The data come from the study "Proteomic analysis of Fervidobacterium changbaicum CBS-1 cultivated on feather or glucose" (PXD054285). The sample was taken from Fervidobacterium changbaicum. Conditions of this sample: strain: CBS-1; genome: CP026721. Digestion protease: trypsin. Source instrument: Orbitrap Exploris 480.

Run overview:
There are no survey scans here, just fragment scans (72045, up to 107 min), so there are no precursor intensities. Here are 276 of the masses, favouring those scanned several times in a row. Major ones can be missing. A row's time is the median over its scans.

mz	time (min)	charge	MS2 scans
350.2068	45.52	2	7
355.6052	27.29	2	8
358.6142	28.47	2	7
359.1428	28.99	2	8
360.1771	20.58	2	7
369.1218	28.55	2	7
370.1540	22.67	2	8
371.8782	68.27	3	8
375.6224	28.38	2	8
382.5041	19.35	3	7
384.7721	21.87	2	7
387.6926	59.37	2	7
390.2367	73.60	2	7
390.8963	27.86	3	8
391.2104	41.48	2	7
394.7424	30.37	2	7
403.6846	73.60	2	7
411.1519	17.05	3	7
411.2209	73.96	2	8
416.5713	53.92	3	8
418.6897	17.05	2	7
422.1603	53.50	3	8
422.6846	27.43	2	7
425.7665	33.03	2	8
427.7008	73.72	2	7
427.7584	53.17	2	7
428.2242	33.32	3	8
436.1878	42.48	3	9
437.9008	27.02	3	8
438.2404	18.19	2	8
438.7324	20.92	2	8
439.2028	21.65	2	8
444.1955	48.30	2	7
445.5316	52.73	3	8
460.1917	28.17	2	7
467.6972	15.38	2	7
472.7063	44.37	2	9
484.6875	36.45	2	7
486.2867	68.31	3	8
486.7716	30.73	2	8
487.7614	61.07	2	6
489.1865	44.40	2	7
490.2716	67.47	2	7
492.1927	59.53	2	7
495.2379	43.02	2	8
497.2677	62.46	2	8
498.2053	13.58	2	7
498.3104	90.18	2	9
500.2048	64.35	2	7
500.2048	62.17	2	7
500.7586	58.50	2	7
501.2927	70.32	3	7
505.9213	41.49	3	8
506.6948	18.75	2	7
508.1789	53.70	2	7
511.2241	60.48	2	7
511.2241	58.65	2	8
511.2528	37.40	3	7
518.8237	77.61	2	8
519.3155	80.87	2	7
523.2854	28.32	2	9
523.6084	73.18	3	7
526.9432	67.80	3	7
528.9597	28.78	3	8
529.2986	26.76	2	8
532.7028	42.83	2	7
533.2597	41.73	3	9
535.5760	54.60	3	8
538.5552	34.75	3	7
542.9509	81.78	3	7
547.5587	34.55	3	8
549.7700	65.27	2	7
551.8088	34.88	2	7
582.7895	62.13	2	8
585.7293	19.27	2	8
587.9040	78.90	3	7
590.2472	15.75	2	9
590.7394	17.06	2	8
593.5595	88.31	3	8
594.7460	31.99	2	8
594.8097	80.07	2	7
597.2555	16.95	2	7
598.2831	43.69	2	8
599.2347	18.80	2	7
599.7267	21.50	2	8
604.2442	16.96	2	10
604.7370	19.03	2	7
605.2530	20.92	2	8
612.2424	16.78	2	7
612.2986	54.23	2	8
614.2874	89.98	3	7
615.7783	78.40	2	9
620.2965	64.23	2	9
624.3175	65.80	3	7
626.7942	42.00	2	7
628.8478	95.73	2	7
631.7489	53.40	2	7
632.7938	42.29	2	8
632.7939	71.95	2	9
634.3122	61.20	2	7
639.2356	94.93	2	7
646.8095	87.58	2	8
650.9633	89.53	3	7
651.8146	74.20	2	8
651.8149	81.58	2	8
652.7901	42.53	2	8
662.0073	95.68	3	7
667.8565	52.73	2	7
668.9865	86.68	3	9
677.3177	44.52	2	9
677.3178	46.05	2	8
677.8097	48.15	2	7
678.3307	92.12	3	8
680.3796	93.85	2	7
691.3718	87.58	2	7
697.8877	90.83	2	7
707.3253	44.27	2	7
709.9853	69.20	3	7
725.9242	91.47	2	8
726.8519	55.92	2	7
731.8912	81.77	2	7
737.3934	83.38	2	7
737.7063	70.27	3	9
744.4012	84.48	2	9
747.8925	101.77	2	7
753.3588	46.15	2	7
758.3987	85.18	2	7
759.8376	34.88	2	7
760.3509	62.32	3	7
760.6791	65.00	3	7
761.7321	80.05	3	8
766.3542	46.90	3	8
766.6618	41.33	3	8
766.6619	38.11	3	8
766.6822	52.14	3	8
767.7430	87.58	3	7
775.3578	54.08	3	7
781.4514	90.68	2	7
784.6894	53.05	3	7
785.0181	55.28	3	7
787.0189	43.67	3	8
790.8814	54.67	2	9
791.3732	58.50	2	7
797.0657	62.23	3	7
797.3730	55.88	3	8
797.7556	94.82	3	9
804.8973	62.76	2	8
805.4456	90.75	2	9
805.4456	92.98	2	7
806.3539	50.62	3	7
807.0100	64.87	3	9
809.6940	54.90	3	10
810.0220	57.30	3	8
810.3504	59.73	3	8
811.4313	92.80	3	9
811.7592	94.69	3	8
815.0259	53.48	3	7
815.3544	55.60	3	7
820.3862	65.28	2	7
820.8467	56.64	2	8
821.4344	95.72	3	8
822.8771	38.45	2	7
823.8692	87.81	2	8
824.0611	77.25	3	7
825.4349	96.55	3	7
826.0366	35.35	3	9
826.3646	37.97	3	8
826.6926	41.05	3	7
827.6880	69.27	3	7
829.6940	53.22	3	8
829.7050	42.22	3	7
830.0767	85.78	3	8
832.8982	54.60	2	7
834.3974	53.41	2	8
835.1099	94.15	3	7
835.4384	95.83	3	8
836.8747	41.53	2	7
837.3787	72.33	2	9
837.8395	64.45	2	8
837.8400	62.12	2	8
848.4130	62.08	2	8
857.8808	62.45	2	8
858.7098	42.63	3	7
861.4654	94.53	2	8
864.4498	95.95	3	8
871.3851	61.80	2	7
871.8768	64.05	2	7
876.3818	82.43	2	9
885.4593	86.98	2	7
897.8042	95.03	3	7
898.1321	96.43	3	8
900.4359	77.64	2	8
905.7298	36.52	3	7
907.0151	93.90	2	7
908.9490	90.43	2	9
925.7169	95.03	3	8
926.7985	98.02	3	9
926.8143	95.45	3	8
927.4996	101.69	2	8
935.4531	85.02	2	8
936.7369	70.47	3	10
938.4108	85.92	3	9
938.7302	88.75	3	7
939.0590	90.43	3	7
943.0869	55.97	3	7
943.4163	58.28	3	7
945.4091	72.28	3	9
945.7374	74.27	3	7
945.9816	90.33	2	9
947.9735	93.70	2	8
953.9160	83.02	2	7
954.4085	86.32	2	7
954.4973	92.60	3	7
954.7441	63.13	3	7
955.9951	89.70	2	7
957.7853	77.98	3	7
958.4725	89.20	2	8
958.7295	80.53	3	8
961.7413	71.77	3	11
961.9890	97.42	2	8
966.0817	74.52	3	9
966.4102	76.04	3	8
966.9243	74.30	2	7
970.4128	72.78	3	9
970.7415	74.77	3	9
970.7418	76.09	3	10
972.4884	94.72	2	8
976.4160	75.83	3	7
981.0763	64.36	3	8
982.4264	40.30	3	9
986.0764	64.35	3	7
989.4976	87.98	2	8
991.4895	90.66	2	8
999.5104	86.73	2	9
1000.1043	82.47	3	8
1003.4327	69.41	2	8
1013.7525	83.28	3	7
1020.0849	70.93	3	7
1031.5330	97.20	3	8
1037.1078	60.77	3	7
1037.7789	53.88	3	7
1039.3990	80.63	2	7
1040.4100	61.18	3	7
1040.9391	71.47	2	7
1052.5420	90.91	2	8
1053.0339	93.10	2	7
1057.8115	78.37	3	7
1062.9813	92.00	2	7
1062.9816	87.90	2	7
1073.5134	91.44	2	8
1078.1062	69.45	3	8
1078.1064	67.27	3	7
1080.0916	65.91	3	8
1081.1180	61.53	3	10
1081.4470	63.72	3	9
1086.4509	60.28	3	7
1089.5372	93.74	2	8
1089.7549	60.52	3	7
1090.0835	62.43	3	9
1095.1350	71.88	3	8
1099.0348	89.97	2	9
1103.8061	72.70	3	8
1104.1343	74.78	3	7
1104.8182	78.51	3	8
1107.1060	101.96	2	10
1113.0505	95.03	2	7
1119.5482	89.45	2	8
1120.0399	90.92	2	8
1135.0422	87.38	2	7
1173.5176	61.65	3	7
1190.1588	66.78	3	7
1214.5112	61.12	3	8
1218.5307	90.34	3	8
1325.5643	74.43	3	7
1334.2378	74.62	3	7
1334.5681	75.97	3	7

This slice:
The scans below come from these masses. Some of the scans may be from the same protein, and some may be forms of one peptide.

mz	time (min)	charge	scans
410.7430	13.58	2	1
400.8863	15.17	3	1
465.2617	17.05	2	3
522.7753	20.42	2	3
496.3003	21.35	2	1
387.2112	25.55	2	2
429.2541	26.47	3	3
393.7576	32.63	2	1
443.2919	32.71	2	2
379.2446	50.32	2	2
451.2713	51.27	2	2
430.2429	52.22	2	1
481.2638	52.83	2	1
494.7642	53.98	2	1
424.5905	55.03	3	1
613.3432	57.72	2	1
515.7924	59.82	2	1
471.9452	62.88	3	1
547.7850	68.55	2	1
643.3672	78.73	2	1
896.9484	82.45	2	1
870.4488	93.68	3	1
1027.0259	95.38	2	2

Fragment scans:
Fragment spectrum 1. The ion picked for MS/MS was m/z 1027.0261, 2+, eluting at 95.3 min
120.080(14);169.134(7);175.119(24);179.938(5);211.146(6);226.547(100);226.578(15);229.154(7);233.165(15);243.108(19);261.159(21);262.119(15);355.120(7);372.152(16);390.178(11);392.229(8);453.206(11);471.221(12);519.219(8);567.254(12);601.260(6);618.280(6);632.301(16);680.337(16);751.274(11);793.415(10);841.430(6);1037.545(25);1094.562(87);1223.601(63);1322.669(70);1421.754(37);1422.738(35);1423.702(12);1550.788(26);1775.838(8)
Candidate sequences:
1) IFNQEVVEGPFLLNYDR: 99%
Protein: Fibronectin type-III domain-containing protein (CBS1_06750, A0ABX5QSF4)
Peaks accounted for: 1094.562 y9; 1322.669 y11; 1223.601 y10; 1421.754 y12; 1550.788 y13; 1037.545 y8; 175.119 y1; 261.159 b2; 243.108 internal NQ; 372.152 internal NQE; 680.337 y5; 632.301 b5; 233.165 a2; 262.119 internal FN; 120.080 immonium F; 471.221 internal NQEV; 567.254 y4; 390.178 internal FNQ; 453.206 y3; 793.415 y6; 519.219 internal FNQE; 1775.838 y15-NH3

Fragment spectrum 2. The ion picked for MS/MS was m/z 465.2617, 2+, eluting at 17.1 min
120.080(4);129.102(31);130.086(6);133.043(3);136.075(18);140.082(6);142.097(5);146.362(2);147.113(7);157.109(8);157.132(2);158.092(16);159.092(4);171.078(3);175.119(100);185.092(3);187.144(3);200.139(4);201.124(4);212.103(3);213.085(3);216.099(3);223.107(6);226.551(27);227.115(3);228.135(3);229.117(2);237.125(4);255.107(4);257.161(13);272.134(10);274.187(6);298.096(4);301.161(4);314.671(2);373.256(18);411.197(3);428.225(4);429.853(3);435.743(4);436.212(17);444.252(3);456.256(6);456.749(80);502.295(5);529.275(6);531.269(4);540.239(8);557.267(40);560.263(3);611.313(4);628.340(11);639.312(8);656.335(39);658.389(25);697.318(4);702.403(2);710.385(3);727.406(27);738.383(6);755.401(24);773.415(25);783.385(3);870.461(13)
Candidate sequences:
1) RDGVEVVR: 99%
Protein: Fibronectin type-III domain-containing protein (CBS1_06750, A0ABX5QSF4)
Peaks accounted for: 175.119 y1; 456.749 p-NH3(2+); 557.267 b5; 656.335 b6; 727.406 a7; 658.389 y6; 773.415 y7; 755.401 b7; 373.256 y3; 158.092 y1-NH3; 257.161 y2-NH3; 628.340 a6; 272.134 b2; 540.239 b5-NH3; 639.312 b6-NH3; 157.109 y1-H2O; 529.275 a5; 738.383 b7-NH3; 274.187 y2; 456.256 p-H2O(2+); 502.295 y4; 255.107 b2-NH3; 428.225 b4; 201.124 internal VE-CO; 301.161 a3; 411.197 b4-NH3; 229.117 internal VE

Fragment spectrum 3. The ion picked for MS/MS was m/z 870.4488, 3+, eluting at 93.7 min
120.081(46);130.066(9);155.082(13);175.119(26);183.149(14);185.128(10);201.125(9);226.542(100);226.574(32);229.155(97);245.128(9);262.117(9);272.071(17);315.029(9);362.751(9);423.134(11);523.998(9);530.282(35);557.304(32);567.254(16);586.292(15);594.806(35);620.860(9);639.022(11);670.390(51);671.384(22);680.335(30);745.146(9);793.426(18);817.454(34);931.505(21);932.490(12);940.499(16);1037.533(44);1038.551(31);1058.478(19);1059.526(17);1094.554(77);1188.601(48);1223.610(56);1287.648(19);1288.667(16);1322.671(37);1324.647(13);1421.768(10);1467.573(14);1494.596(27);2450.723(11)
Relative to scan 1, the neutral mass is about 556.29 Da heavier. The peaks in common include scan 1's y4, y5, y6, y8, y9, y10, y11 and y12. Moved by the same mass: that scan's b2 to 817.454 (b7 here), b5 to 1188.601 (b10 here).
Candidate sequences:
1) RATVEIFNQEVVEGPFLLNYDR: 99%
Protein: Fibronectin type-III domain-containing protein (CBS1_06750, A0ABX5QSF4)
Peaks accounted for: 1094.554 y9; 1223.610 y10; 670.390 b6; 1188.601 b10; 120.081 immonium F; 1037.533 y8; 1322.671 y11; 594.806 b10(2+); 530.282 b9(2+); 817.454 b7; 557.304 b5; 680.335 y5; 175.119 y1; 931.505 b8; 1287.648 b11; 793.426 y6; 940.499 y7; 567.254 y4; 586.292 b10-NH3(2+); 155.082 internal GP; 1421.768 y12; 245.128 internal PF; 201.125 internal TV; 262.117 internal FN

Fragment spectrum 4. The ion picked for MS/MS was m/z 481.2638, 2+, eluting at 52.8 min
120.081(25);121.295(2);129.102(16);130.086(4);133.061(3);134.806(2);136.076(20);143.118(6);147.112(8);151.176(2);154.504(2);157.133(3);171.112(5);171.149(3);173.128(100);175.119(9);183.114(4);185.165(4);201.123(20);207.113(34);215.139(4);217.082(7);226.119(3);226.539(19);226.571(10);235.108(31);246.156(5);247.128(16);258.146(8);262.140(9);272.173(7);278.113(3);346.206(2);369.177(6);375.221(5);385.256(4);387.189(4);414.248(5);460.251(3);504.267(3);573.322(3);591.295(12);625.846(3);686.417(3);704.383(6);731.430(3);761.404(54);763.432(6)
Candidate sequences:
1) SLGLSELDK: 99%
Protein: Fibronectin type-III domain-containing protein (CBS1_06750, A0ABX5QSF4)
Peaks accounted for: 173.128 a2; 761.404 y7; 201.123 b2; 129.102 y1-H2O; 591.295 y5; 262.140 y2; 147.112 y1; 258.146 b3; 217.082 internal SE; 143.118 internal LG-CO; 704.383 y6; 375.221 y3; 171.112 internal LG; 387.189 internal GLSE; 130.086 y1-NH3; 183.114 b2-H2O; 504.267 y4

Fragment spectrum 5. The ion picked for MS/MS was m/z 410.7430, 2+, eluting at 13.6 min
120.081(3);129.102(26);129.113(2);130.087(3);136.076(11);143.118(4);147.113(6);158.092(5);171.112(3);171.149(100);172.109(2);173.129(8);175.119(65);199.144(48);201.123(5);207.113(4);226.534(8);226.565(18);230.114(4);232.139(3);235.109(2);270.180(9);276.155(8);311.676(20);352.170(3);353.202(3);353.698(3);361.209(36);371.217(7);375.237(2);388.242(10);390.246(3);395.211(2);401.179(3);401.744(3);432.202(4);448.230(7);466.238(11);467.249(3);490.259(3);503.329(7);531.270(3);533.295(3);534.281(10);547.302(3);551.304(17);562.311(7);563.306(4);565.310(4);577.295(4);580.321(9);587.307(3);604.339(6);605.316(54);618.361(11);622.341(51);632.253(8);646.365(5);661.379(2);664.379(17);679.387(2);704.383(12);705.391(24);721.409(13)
Candidate sequences:
1) VVAYGRR: 99%
Protein: Fibronectin type-III domain-containing protein (CBS1_06750, A0ABX5QSF4)
Peaks accounted for: 171.149 a2; 175.119 y1; 605.316 y5-NH3; 622.341 y5; 199.144 b2; 361.209 y6(2+); 311.676 y5(2+); 551.304 y4; 721.409 y6; 704.383 y6-NH3; 136.076 immonium Y; 388.242 y3; 534.281 y4-NH3; 270.180 b3; 276.155 y4(2+); 371.217 y3-NH3; 448.230 internal AYGR; 646.365 b6; 158.092 y1-NH3; 143.118 internal VA-CO; 207.113 internal AY-CO; 171.112 internal VA; 533.295 y4-H2O; 129.113 immonium R; 235.109 internal AY

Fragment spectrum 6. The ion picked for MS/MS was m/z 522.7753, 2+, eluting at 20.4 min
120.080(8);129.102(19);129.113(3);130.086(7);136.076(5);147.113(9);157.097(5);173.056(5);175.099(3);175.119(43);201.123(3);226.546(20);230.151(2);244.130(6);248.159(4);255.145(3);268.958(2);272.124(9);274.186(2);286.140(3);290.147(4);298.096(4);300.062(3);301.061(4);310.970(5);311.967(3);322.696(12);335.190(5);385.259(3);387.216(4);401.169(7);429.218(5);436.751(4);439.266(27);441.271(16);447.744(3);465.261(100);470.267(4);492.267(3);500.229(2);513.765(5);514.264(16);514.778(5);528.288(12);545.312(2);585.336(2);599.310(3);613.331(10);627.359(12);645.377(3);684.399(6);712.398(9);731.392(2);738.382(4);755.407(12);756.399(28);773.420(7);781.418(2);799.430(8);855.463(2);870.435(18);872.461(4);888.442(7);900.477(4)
Candidate sequences:
1) DGVEVVRDR: 99%
Protein: Fibronectin type-III domain-containing protein (CBS1_06750, A0ABX5QSF4)
Peaks accounted for: 465.261 y8(2+); 175.119 y1; 756.399 y6-NH3; 129.102 internal GV-CO; 870.435 b8; 514.264 p-NH3(2+); 627.359 y5-NH3; 755.407 b7; 322.696 y5(2+); 528.288 y4-NH3; 272.124 b3; 401.169 b4; 773.420 y6; 244.130 a3; 173.056 b2; 429.218 y3-NH3; 513.765 p-H2O(2+); 157.097 internal GV; 290.147 y2; 387.216 y6(2+); 436.751 y7(2+); 738.382 b7-NH3; 286.140 internal GVE; 599.310 b6; 129.113 immonium R; 545.312 y4; 500.229 b5; 855.463 y7-NH3

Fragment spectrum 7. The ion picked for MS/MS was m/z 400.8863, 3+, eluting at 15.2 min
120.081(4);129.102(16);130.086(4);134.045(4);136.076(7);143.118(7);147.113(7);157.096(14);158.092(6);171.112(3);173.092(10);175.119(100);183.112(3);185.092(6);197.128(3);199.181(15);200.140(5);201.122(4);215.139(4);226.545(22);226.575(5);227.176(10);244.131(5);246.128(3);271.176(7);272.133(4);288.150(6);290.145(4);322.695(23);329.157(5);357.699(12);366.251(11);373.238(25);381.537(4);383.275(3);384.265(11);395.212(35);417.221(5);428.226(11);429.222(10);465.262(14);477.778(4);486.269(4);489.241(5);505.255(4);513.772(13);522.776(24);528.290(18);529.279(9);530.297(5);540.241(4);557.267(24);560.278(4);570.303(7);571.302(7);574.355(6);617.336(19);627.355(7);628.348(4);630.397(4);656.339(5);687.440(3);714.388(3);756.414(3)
Against scan 6, this peptide measures about 156.10 Da heavier. Recurring here: scan 6's y1, y2, y5(2+) and y8(2+). Moved by the same mass: scan 6's b2 to 329.157 (b3 here), b3 to 428.226 (b4 here), b4 to 557.267 (b5 here), b5 to 656.339 (b6 here).
Candidate sequences:
1) RDGVEVVRDR: 99%
Protein: Fibronectin type-III domain-containing protein (CBS1_06750, A0ABX5QSF4)
Peaks accounted for: 175.119 y1; 395.212 p-NH3(3+); 522.776 y9(2+); 557.267 b5; 322.695 y5(2+); 528.290 y4-NH3; 129.102 internal GV-CO; 157.096 internal GV; 465.262 y8(2+); 513.772 b9(2+); 428.226 b4; 429.222 y3-NH3; 627.355 y5-NH3; 158.092 y1-NH3; 656.339 b6; 329.157 b3; 505.255 b9-NH3(2+); 272.133 b2; 290.145 y2; 540.241 b5-NH3

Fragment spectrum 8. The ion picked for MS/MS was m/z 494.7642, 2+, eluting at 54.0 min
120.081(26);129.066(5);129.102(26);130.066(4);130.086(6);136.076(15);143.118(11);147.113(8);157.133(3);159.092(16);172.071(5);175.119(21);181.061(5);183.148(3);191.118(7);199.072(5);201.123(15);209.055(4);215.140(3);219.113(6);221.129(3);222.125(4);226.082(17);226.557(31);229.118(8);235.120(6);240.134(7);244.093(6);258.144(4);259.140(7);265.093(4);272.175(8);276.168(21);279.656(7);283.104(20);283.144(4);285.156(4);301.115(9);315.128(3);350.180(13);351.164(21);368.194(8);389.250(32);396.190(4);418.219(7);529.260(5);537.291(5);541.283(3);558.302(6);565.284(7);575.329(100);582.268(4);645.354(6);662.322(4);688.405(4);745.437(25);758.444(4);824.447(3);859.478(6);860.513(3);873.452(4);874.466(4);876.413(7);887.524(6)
Candidate sequences:
1) ENGIWITR: 99%
Protein: Fibronectin type-III domain-containing protein (CBS1_06750, A0ABX5QSF4)
Peaks accounted for: 575.329 y4; 389.250 y3; 745.437 y6; 175.119 y1; 276.168 y2; 283.104 b3-H2O; 226.082 b2-H2O; 159.092 immonium W; 301.115 b3; 279.656 y4-NH3(2+); 259.140 y2-NH3; 244.093 b2; 859.478 y7; 558.302 y4-NH3; 172.071 internal NG; 582.268 b5-H2O; 396.190 b4-H2O; 285.156 internal NGI; 215.140 internal IT

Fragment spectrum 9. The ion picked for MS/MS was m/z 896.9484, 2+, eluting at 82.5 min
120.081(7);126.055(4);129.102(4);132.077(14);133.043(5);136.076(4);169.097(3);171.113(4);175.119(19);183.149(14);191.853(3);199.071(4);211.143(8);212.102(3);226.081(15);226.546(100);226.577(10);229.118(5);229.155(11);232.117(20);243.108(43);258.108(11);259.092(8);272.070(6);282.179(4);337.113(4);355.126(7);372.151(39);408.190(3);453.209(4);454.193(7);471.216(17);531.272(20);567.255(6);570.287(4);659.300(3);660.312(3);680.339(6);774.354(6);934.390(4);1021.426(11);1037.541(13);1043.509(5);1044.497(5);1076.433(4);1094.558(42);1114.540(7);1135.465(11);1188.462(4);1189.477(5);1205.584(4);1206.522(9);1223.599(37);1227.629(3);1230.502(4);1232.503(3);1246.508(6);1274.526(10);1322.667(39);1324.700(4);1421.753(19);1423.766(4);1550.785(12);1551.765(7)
Against scan 1, this peptide measures about 260.16 Da lighter. Shared peaks include that scan's y4, y5, y8, y9, y10, y11, y12 and y13. Moved by the same mass: scan 1's b5 to 372.151 (b3 here).
Candidate sequences:
1) NQEVVEGPFLLNYDR: 99%
Protein: Fibronectin type-III domain-containing protein (CBS1_06750, A0ABX5QSF4)
Peaks accounted for: 243.108 b2; 1094.558 y9; 372.151 b3; 1322.667 y11; 1223.599 y10; 175.119 y1; 1421.753 y12; 471.216 b4; 226.081 b2-NH3; 1037.541 y8; 1550.785 y13; 258.108 internal QE; 454.193 b4-NH3; 120.081 immonium F; 355.126 b3-NH3; 567.255 y4; 680.339 y5; 229.118 internal EV; 570.287 b5; 453.209 y3; 136.076 immonium Y; 1205.584 y10-H2O

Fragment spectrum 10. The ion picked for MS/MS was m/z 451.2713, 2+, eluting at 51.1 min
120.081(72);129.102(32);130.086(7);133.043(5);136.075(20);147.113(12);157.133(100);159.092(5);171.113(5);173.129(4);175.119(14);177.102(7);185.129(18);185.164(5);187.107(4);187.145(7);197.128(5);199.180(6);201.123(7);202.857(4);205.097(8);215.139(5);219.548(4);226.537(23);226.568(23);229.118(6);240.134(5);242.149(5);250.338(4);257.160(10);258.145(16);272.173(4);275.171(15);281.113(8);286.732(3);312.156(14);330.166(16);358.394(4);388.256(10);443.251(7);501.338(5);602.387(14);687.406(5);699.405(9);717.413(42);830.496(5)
Candidate sequences:
1) ALDTLLQK: 99%
Protein: Fibronectin type-III domain-containing protein (CBS1_06750, A0ABX5QSF4)
Peaks accounted for: 157.133 a2; 717.413 y6; 129.102 y1-H2O; 185.129 b2; 330.166 internal LDT; 258.145 y2-NH3; 275.171 y2; 312.156 internal LDT-H2O; 602.387 y5; 147.113 y1; 388.256 y3; 257.160 y2-H2O; 699.405 y6-H2O; 187.145 internal TL-CO; 130.086 y1-NH3; 201.123 internal LD-CO; 443.251 internal LDTL; 229.118 internal LD; 215.139 internal TL; 830.496 y7; 501.338 y4; 242.149 internal LQ; 197.128 internal TL-H2O

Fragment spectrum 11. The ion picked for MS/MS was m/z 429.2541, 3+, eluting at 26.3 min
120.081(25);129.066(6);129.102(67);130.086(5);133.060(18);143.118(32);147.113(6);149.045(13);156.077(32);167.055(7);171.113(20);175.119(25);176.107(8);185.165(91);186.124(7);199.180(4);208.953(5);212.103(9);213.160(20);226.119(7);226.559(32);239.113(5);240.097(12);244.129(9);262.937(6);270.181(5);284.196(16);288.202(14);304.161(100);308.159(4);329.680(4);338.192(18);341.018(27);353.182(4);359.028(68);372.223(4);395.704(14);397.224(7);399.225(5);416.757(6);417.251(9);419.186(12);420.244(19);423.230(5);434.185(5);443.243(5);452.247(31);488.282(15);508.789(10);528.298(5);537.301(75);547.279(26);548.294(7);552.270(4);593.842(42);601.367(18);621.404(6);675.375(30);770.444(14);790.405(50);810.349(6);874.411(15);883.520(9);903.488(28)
Candidate sequences:
1) VLGLIDKKDER: 99%
Protein: Fibronectin type-III domain-containing protein (CBS1_06750, A0ABX5QSF4)
Peaks accounted for: 304.161 y2; 185.165 a2; 537.301 y9(2+); 790.405 y6; 593.842 y10(2+); 143.118 internal LG-CO; 452.247 y7(2+); 675.375 y5; 903.488 y7; 547.279 y4; 175.119 y1; 213.160 b2; 171.113 internal LG; 338.192 y5(2+); 284.196 internal LGL; 395.704 y6(2+); 419.186 y3; 508.789 y8(2+); 244.129 internal DK; 528.298 y9-H2O(2+); 443.243 y7-H2O(2+); 270.181 b3; 399.225 internal GLID; 329.680 y5-NH3(2+); 372.223 internal DKK

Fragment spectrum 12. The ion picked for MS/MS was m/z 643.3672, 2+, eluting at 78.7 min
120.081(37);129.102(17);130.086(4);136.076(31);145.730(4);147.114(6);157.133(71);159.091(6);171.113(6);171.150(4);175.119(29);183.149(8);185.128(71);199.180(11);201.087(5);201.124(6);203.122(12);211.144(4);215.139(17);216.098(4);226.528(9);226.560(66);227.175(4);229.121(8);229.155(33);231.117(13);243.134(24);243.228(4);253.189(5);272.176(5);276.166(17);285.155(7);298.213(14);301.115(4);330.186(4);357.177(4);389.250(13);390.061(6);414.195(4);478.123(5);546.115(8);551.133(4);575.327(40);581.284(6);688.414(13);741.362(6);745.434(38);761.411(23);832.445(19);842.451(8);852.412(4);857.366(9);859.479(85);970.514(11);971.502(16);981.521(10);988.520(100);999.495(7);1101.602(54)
Against scan 8, this peptide measures about 297.21 Da heavier. Recurring here: that scan's y1, y2, y3, y4, y6 and y7.
Candidate sequences:
1) ALLENGIWITR: 99%
Protein: Fibronectin type-III domain-containing protein (CBS1_06750, A0ABX5QSF4)
Peaks accounted for: 988.520 y8; 859.479 y7; 157.133 a2; 185.128 b2; 1101.602 y9; 575.327 y4; 745.434 y6; 175.119 y1; 243.134 internal LE; 215.139 internal IT; 276.166 y2; 971.502 y8-NH3; 298.213 b3; 688.414 y5; 389.250 y3; 970.514 y8-H2O; 199.180 internal LL-CO; 842.451 y7-NH3; 285.155 internal NGI; 159.091 immonium W; 171.113 internal GI; 227.175 internal LL; 357.177 internal LEN; 301.115 internal ENG; 414.195 internal LENG

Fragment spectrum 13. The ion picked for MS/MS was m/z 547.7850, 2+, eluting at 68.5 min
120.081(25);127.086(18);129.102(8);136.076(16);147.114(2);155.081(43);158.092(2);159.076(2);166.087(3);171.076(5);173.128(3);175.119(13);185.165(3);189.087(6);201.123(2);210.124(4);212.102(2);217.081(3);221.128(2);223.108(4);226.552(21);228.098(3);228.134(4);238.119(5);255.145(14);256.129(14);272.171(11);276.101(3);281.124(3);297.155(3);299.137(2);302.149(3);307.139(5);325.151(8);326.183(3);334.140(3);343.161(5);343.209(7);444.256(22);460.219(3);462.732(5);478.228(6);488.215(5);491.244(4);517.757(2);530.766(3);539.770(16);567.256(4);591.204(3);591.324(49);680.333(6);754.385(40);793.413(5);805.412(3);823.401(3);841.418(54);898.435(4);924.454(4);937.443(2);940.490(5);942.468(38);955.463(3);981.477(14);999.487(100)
Against scan 9, this peptide measures about 698.33 Da lighter. Recurring here: scan 9's y1, y4 and y5.
Candidate sequences:
1) GPFLLNYDR: 99%
Protein: Fibronectin type-III domain-containing protein (CBS1_06750, A0ABX5QSF4)
Peaks accounted for: 155.081 b2; 120.081 immonium F; 127.086 a2; 136.076 immonium Y; 175.119 y1; 680.333 y5; 793.413 y6; 940.490 y7; 567.256 y4; 302.149 b3; 805.412 b7; 158.092 y1-NH3

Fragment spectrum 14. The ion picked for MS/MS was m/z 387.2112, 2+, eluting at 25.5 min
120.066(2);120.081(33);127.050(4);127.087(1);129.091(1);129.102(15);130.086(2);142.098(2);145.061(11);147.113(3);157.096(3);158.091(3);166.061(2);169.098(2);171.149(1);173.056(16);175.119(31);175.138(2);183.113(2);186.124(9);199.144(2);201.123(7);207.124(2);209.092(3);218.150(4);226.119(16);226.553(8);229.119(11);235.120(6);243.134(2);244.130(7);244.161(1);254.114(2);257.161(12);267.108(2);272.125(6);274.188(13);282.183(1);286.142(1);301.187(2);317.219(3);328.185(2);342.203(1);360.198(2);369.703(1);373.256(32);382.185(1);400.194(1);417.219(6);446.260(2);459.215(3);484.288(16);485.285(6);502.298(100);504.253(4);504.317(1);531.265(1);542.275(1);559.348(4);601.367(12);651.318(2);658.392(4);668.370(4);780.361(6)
Compared with scan 2, the neutral mass is about 156.10 Da lighter. Shared peaks include scan 2's y1, y2, y3, y4 and y6. Moved by the same mass: that scan's b4 to 272.125 (b3 here).
Candidate sequences:
1) DGVEVVR: 99%
Protein: Fibronectin type-III domain-containing protein (CBS1_06750, A0ABX5QSF4)
Peaks accounted for: 502.298 y4; 373.256 y3; 175.119 y1; 484.288 y4-H2O; 173.056 b2; 129.102 internal GV-CO; 274.188 y2; 257.161 y2-NH3; 601.367 y5; 145.061 a2; 229.119 internal VE; 244.130 a3; 201.123 internal VE-CO; 272.125 b3; 658.392 y6; 157.096 internal GV; 158.091 y1-NH3; 328.185 internal VEV; 301.187 y5(2+); 254.114 b3-H2O; 199.144 internal VV; 171.149 internal VV-CO; 286.142 internal GVE
Another precursor seems to contribute: FPHEFSGGQR (3+, m/z 387.85): 360.198 y3; 382.185 b3; 417.219 y4; 504.253 y5; 651.318 y6; 780.361 y7

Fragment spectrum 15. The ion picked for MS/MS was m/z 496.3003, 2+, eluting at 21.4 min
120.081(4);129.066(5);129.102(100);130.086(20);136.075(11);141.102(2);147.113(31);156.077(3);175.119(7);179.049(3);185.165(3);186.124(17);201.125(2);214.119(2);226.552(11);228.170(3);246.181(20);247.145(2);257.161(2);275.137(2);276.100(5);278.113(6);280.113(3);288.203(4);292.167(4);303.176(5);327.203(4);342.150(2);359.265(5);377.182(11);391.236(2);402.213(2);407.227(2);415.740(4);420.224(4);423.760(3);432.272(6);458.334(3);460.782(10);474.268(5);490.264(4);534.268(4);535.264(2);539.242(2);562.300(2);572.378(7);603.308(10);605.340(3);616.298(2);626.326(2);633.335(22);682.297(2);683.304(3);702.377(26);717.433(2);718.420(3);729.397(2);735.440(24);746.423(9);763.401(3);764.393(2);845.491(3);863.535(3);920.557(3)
Candidate sequences:
1) AGKYNVIVK: 99%
Protein: Fibronectin type-III domain-containing protein (CBS1_06750, A0ABX5QSF4)
Peaks accounted for: 129.102 y1-H2O; 147.113 y1; 735.440 y6; 633.335 b6; 130.086 y1-NH3; 246.181 y2; 186.124 internal GK; 136.075 immonium Y; 377.182 internal YNV; 460.782 y8(2+); 746.423 b7; 572.378 y5; 278.113 internal YN; 432.272 y7(2+); 359.265 y3; 129.066 b2; 420.224 b4; 327.203 internal NVI; 292.167 internal KY; 534.268 b5; 490.264 internal YNVI; 920.557 y8; 863.535 y7; 845.491 b8; 228.170 y2-H2O; 423.760 y7-NH3(2+); 458.334 y4; 718.420 y6-NH3; 605.340 a6; 257.161 b3; 402.213 b4-H2O; 729.397 b7-NH3; 214.119 internal NV

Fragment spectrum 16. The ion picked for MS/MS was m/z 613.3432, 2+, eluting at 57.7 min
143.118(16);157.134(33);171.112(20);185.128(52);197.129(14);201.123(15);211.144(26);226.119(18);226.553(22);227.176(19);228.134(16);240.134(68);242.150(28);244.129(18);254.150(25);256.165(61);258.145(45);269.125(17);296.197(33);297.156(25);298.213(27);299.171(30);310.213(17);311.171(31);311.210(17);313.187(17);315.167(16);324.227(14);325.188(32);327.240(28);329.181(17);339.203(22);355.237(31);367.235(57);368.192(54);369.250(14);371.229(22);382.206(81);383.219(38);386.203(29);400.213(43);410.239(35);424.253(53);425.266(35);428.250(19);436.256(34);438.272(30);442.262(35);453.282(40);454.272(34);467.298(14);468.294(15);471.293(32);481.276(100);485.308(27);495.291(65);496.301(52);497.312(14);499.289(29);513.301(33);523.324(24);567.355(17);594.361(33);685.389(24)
Candidate sequences:
1) ALLENPNVDLK: 90%
Protein: Fibronectin type-III domain-containing protein (CBS1_06750, A0ABX5QSF4)
Peaks accounted for: 185.128 b2; 400.213 y7(2+); 157.134 a2; 298.213 b3; 685.389 y6
Another precursor seems to contribute: VAGPGLVMEQVK (2+, m/z 614.34): 171.112 b2; 228.134 b3; 325.188 b4; 382.206 b5; 495.291 b6; 594.361 b7

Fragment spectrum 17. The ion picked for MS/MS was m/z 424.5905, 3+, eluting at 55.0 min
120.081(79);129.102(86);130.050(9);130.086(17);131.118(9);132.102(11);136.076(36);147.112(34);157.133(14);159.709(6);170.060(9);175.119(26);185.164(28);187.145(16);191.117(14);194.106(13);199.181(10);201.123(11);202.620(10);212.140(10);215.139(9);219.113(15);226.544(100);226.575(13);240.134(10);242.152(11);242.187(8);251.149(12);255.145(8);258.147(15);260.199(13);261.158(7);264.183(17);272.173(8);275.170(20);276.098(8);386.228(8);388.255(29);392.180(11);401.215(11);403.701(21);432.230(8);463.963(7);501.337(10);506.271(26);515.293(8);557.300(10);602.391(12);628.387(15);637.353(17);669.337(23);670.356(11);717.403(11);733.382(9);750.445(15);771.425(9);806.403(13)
Compared with scan 10, this peptide measures about 370.22 Da heavier. Recurring here: scan 10's y1, y2, y3, y4, y5 and y6.
Candidate sequences:
1) LKEALDTLLQK: 99%
Protein: Fibronectin type-III domain-containing protein (CBS1_06750, A0ABX5QSF4)
Peaks accounted for: 129.102 y1-H2O; 147.112 y1; 388.255 y3; 275.170 y2; 130.086 y1-NH3; 258.147 y2-NH3; 602.391 y5; 717.403 y6; 501.337 y4; 771.425 b7; 242.187 b2

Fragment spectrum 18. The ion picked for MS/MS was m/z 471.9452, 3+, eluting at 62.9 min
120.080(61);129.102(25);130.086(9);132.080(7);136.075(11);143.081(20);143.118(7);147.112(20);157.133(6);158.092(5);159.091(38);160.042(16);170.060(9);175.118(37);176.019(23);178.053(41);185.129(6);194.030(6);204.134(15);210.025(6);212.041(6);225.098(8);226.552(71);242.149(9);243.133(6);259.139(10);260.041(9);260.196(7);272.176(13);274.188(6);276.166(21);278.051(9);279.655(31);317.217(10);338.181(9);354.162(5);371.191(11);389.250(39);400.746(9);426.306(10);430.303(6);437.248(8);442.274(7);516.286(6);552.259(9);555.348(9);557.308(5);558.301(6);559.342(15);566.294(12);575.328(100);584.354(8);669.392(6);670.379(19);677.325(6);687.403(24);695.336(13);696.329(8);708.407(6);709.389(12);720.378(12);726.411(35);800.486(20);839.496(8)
Compared with scan 12, the neutral mass is about 128.09 Da heavier. The peaks in common include that scan's y1, y2, y3 and y4. Moved by the same mass: scan 12's b3 to 426.306 (b4 here).
Candidate sequences:
1) KALLENGIWITR: 99%
Protein: Fibronectin type-III domain-containing protein (CBS1_06750, A0ABX5QSF4)
Peaks accounted for: 575.328 y4; 389.250 y3; 159.091 immonium W; 175.118 y1; 726.411 b7; 279.655 y4-NH3(2+); 276.166 y2; 709.389 b7-NH3; 426.306 b4; 259.139 y2-NH3; 555.348 b5; 839.496 b8; 558.301 y4-NH3; 669.392 b6; 708.407 b7-H2O; 158.092 y1-NH3

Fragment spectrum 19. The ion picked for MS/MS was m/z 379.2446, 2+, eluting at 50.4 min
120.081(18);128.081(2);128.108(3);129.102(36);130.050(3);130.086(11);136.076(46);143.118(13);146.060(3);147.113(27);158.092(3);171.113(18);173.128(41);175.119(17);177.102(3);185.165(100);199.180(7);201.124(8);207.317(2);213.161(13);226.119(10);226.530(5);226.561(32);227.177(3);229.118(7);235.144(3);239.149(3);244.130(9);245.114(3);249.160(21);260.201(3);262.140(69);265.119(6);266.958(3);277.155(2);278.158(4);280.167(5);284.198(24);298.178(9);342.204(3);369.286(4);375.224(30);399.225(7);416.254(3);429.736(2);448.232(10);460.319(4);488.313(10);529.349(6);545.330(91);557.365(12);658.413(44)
Relative to scan 11, this peptide measures about 528.27 Da lighter. Shared peaks include scan 11's b2. Shifted by that mass: that scan's y5 to 147.113 (y1 here), y6 to 262.140 (y2 here), y7 to 375.224 (y3 here).
Candidate sequences:
1) VLGLIDK: 99%
Protein: Fibronectin type-III domain-containing protein (CBS1_06750, A0ABX5QSF4)
Peaks accounted for: 185.165 a2; 545.330 y5; 262.140 y2; 658.413 y6; 129.102 y1-H2O; 375.224 y3; 147.113 y1; 284.198 internal LGL; 171.113 internal LG; 213.161 b2; 143.118 internal LG-CO; 130.086 y1-NH3; 488.313 y4; 244.130 y2-H2O; 201.124 internal ID-CO; 399.225 internal GLID; 199.180 internal LI-CO; 229.118 internal ID; 227.177 internal LI; 342.204 internal LID; 245.114 y2-NH3

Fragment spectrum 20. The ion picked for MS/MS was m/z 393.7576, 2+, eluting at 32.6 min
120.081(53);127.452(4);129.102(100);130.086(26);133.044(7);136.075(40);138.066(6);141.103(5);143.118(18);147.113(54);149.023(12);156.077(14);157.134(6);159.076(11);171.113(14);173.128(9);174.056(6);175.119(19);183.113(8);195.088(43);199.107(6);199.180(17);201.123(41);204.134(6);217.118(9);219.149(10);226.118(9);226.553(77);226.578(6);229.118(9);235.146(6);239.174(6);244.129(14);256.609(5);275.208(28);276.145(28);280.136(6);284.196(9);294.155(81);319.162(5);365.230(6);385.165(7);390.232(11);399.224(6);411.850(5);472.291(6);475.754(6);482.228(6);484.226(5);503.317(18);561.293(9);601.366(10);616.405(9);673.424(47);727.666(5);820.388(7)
Candidate sequences:
1) LGLIDKK: 99%
Protein: Fibronectin type-III domain-containing protein (CBS1_06750, A0ABX5QSF4)
Peaks accounted for: 129.102 y1-H2O; 147.113 y1; 673.424 y6; 275.208 y2; 130.086 y1-NH3; 143.118 a2; 503.317 y4; 171.113 b2; 390.232 y3; 616.405 y5; 284.196 b3; 399.224 internal GLID

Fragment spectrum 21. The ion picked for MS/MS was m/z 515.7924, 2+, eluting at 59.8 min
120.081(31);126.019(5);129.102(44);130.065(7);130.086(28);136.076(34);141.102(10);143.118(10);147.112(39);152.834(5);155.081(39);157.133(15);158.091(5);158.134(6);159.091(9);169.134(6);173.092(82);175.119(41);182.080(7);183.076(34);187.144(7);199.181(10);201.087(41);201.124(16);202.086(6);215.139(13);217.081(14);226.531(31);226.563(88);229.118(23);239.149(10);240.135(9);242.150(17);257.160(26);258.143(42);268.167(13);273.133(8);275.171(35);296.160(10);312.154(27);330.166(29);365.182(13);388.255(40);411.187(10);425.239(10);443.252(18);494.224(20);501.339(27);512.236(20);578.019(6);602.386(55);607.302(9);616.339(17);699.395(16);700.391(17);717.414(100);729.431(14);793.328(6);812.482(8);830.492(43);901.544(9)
Relative to scan 10, the neutral mass is about 129.04 Da heavier. Recurring here: that scan's y1, y2, y3, y4, y5, y6 and y7.
Candidate sequences:
1) EALDTLLQK: 99%
Protein: Fibronectin type-III domain-containing protein (CBS1_06750, A0ABX5QSF4)
Peaks accounted for: 717.414 y6; 173.092 a2; 602.386 y5; 129.102 y1-H2O; 830.492 y7; 258.143 y2-NH3; 201.087 b2; 388.255 y3; 147.112 y1; 275.171 y2; 183.076 b2-H2O; 330.166 internal LDT; 130.086 y1-NH3; 501.339 y4; 312.154 internal LDT-H2O; 257.160 y2-H2O; 229.118 internal LD; 512.236 b5-H2O; 443.252 internal LDTL; 700.391 y6-NH3; 242.150 internal LQ; 201.124 internal LD-CO; 699.395 y6-H2O; 217.081 internal DT; 215.139 internal TL; 411.187 b4-H2O; 296.160 b3-H2O; 901.544 y8; 812.482 y7-H2O; 187.144 internal TL-CO

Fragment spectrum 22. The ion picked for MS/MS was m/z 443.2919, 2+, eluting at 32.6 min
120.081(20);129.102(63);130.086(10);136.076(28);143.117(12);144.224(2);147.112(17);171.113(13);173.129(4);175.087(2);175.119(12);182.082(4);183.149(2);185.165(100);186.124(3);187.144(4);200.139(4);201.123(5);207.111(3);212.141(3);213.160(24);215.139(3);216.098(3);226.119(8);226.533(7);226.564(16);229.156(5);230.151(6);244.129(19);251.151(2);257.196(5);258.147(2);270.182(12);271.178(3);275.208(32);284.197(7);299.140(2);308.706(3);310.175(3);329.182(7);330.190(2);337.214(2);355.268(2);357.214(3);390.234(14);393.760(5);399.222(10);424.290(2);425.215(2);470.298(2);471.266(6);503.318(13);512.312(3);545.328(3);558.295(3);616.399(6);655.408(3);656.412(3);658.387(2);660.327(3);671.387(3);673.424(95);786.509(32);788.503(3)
Against scan 20, the neutral mass is about 99.07 Da heavier. Shared peaks include that scan's y1, y2, y3, y4, y5 and y6. Shifted by that mass: that scan's b2 to 270.182 (b3 here).
Candidate sequences:
1) VLGLIDKK: 99%
Protein: Fibronectin type-III domain-containing protein (CBS1_06750, A0ABX5QSF4)
Peaks accounted for: 185.165 a2; 673.424 y6; 129.102 y1-H2O; 786.509 y7; 275.208 y2; 213.160 b2; 244.129 internal DK; 147.112 y1; 390.234 y3; 171.113 internal LG; 503.318 y4; 270.182 b3; 143.117 internal LG-CO; 130.086 y1-NH3; 399.222 internal GLID; 284.197 internal LGL; 616.399 y5; 393.760 y7(2+); 257.196 y2-H2O; 308.706 y5(2+); 357.214 internal IDK; 655.408 y6-H2O; 337.214 y6(2+); 470.298 internal LIDK

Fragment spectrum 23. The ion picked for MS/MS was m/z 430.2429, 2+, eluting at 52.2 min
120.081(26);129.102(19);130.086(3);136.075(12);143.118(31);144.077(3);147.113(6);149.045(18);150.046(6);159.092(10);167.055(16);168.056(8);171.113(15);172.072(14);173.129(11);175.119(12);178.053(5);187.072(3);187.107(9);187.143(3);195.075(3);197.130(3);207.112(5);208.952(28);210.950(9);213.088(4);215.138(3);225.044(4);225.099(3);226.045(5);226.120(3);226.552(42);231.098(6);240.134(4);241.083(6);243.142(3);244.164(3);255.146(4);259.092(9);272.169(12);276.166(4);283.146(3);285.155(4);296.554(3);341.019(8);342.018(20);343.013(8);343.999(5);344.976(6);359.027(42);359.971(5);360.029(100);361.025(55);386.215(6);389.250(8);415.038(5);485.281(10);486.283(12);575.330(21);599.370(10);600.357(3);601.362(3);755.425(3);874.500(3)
Candidate sequences:
1) NGIWITR: 45%
2) none of these: 55%
Protein: Fibronectin type-III domain-containing protein (CBS1_06750, A0ABX5QSF4), if the peptide is right
Peaks accounted for: 575.330 y4; 172.072 b2; 175.119 y1; 159.092 immonium W; 389.250 y3; 285.155 b3; 276.166 y2; 144.077 a2

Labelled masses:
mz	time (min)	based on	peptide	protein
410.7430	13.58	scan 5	VVAYGRR	Fibronectin type-III domain-containing protein (A0ABX5QSF4)
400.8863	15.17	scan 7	RDGVEVVRDR	Fibronectin type-III domain-containing protein (A0ABX5QSF4)
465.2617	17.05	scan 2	RDGVEVVR	Fibronectin type-III domain-containing protein (A0ABX5QSF4)
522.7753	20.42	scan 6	DGVEVVRDR	Fibronectin type-III domain-containing protein (A0ABX5QSF4)
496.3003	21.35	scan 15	AGKYNVIVK	Fibronectin type-III domain-containing protein (A0ABX5QSF4)
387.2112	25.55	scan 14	DGVEVVR	Fibronectin type-III domain-containing protein (A0ABX5QSF4)
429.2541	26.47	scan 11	VLGLIDKKDER	Fibronectin type-III domain-containing protein (A0ABX5QSF4)
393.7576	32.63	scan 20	LGLIDKK	Fibronectin type-III domain-containing protein (A0ABX5QSF4)
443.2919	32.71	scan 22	VLGLIDKK	Fibronectin type-III domain-containing protein (A0ABX5QSF4)
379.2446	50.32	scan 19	VLGLIDK	Fibronectin type-III domain-containing protein (A0ABX5QSF4)
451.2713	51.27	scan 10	ALDTLLQK	Fibronectin type-III domain-containing protein (A0ABX5QSF4)
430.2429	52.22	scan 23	NGIWITR (only a guess)	Fibronectin type-III domain-containing protein (A0ABX5QSF4), if the peptide is right
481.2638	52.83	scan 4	SLGLSELDK	Fibronectin type-III domain-containing protein (A0ABX5QSF4)
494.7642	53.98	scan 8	ENGIWITR	Fibronectin type-III domain-containing protein (A0ABX5QSF4)
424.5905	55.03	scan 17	LKEALDTLLQK	Fibronectin type-III domain-containing protein (A0ABX5QSF4)
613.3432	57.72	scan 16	ALLENPNVDLK	Fibronectin type-III domain-containing protein (A0ABX5QSF4)
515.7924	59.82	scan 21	EALDTLLQK	Fibronectin type-III domain-containing protein (A0ABX5QSF4)
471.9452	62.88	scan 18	KALLENGIWITR	Fibronectin type-III domain-containing protein (A0ABX5QSF4)
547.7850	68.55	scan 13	GPFLLNYDR	Fibronectin type-III domain-containing protein (A0ABX5QSF4)
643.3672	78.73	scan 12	ALLENGIWITR	Fibronectin type-III domain-containing protein (A0ABX5QSF4)
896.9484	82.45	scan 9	NQEVVEGPFLLNYDR	Fibronectin type-III domain-containing protein (A0ABX5QSF4)
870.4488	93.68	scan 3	RATVEIFNQEVVEGPFLLNYDR	Fibronectin type-III domain-containing protein (A0ABX5QSF4)
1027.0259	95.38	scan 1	IFNQEVVEGPFLLNYDR	Fibronectin type-III domain-containing protein (A0ABX5QSF4)

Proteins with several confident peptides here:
- Scans 1, 2, 3, 4, 5, 6, 7, 8, 9, 10, 11, 12, 13, 14, 15, 16, 17, 18, 19, 20, 21 and 22: 22 peptides of Fibronectin type-III domain-containing protein (CBS1_06750, A0ABX5QSF4). These scans cover residues 38-57, 75-115 and 129-164 of its 1133 residues. Scan 23 may belong here too.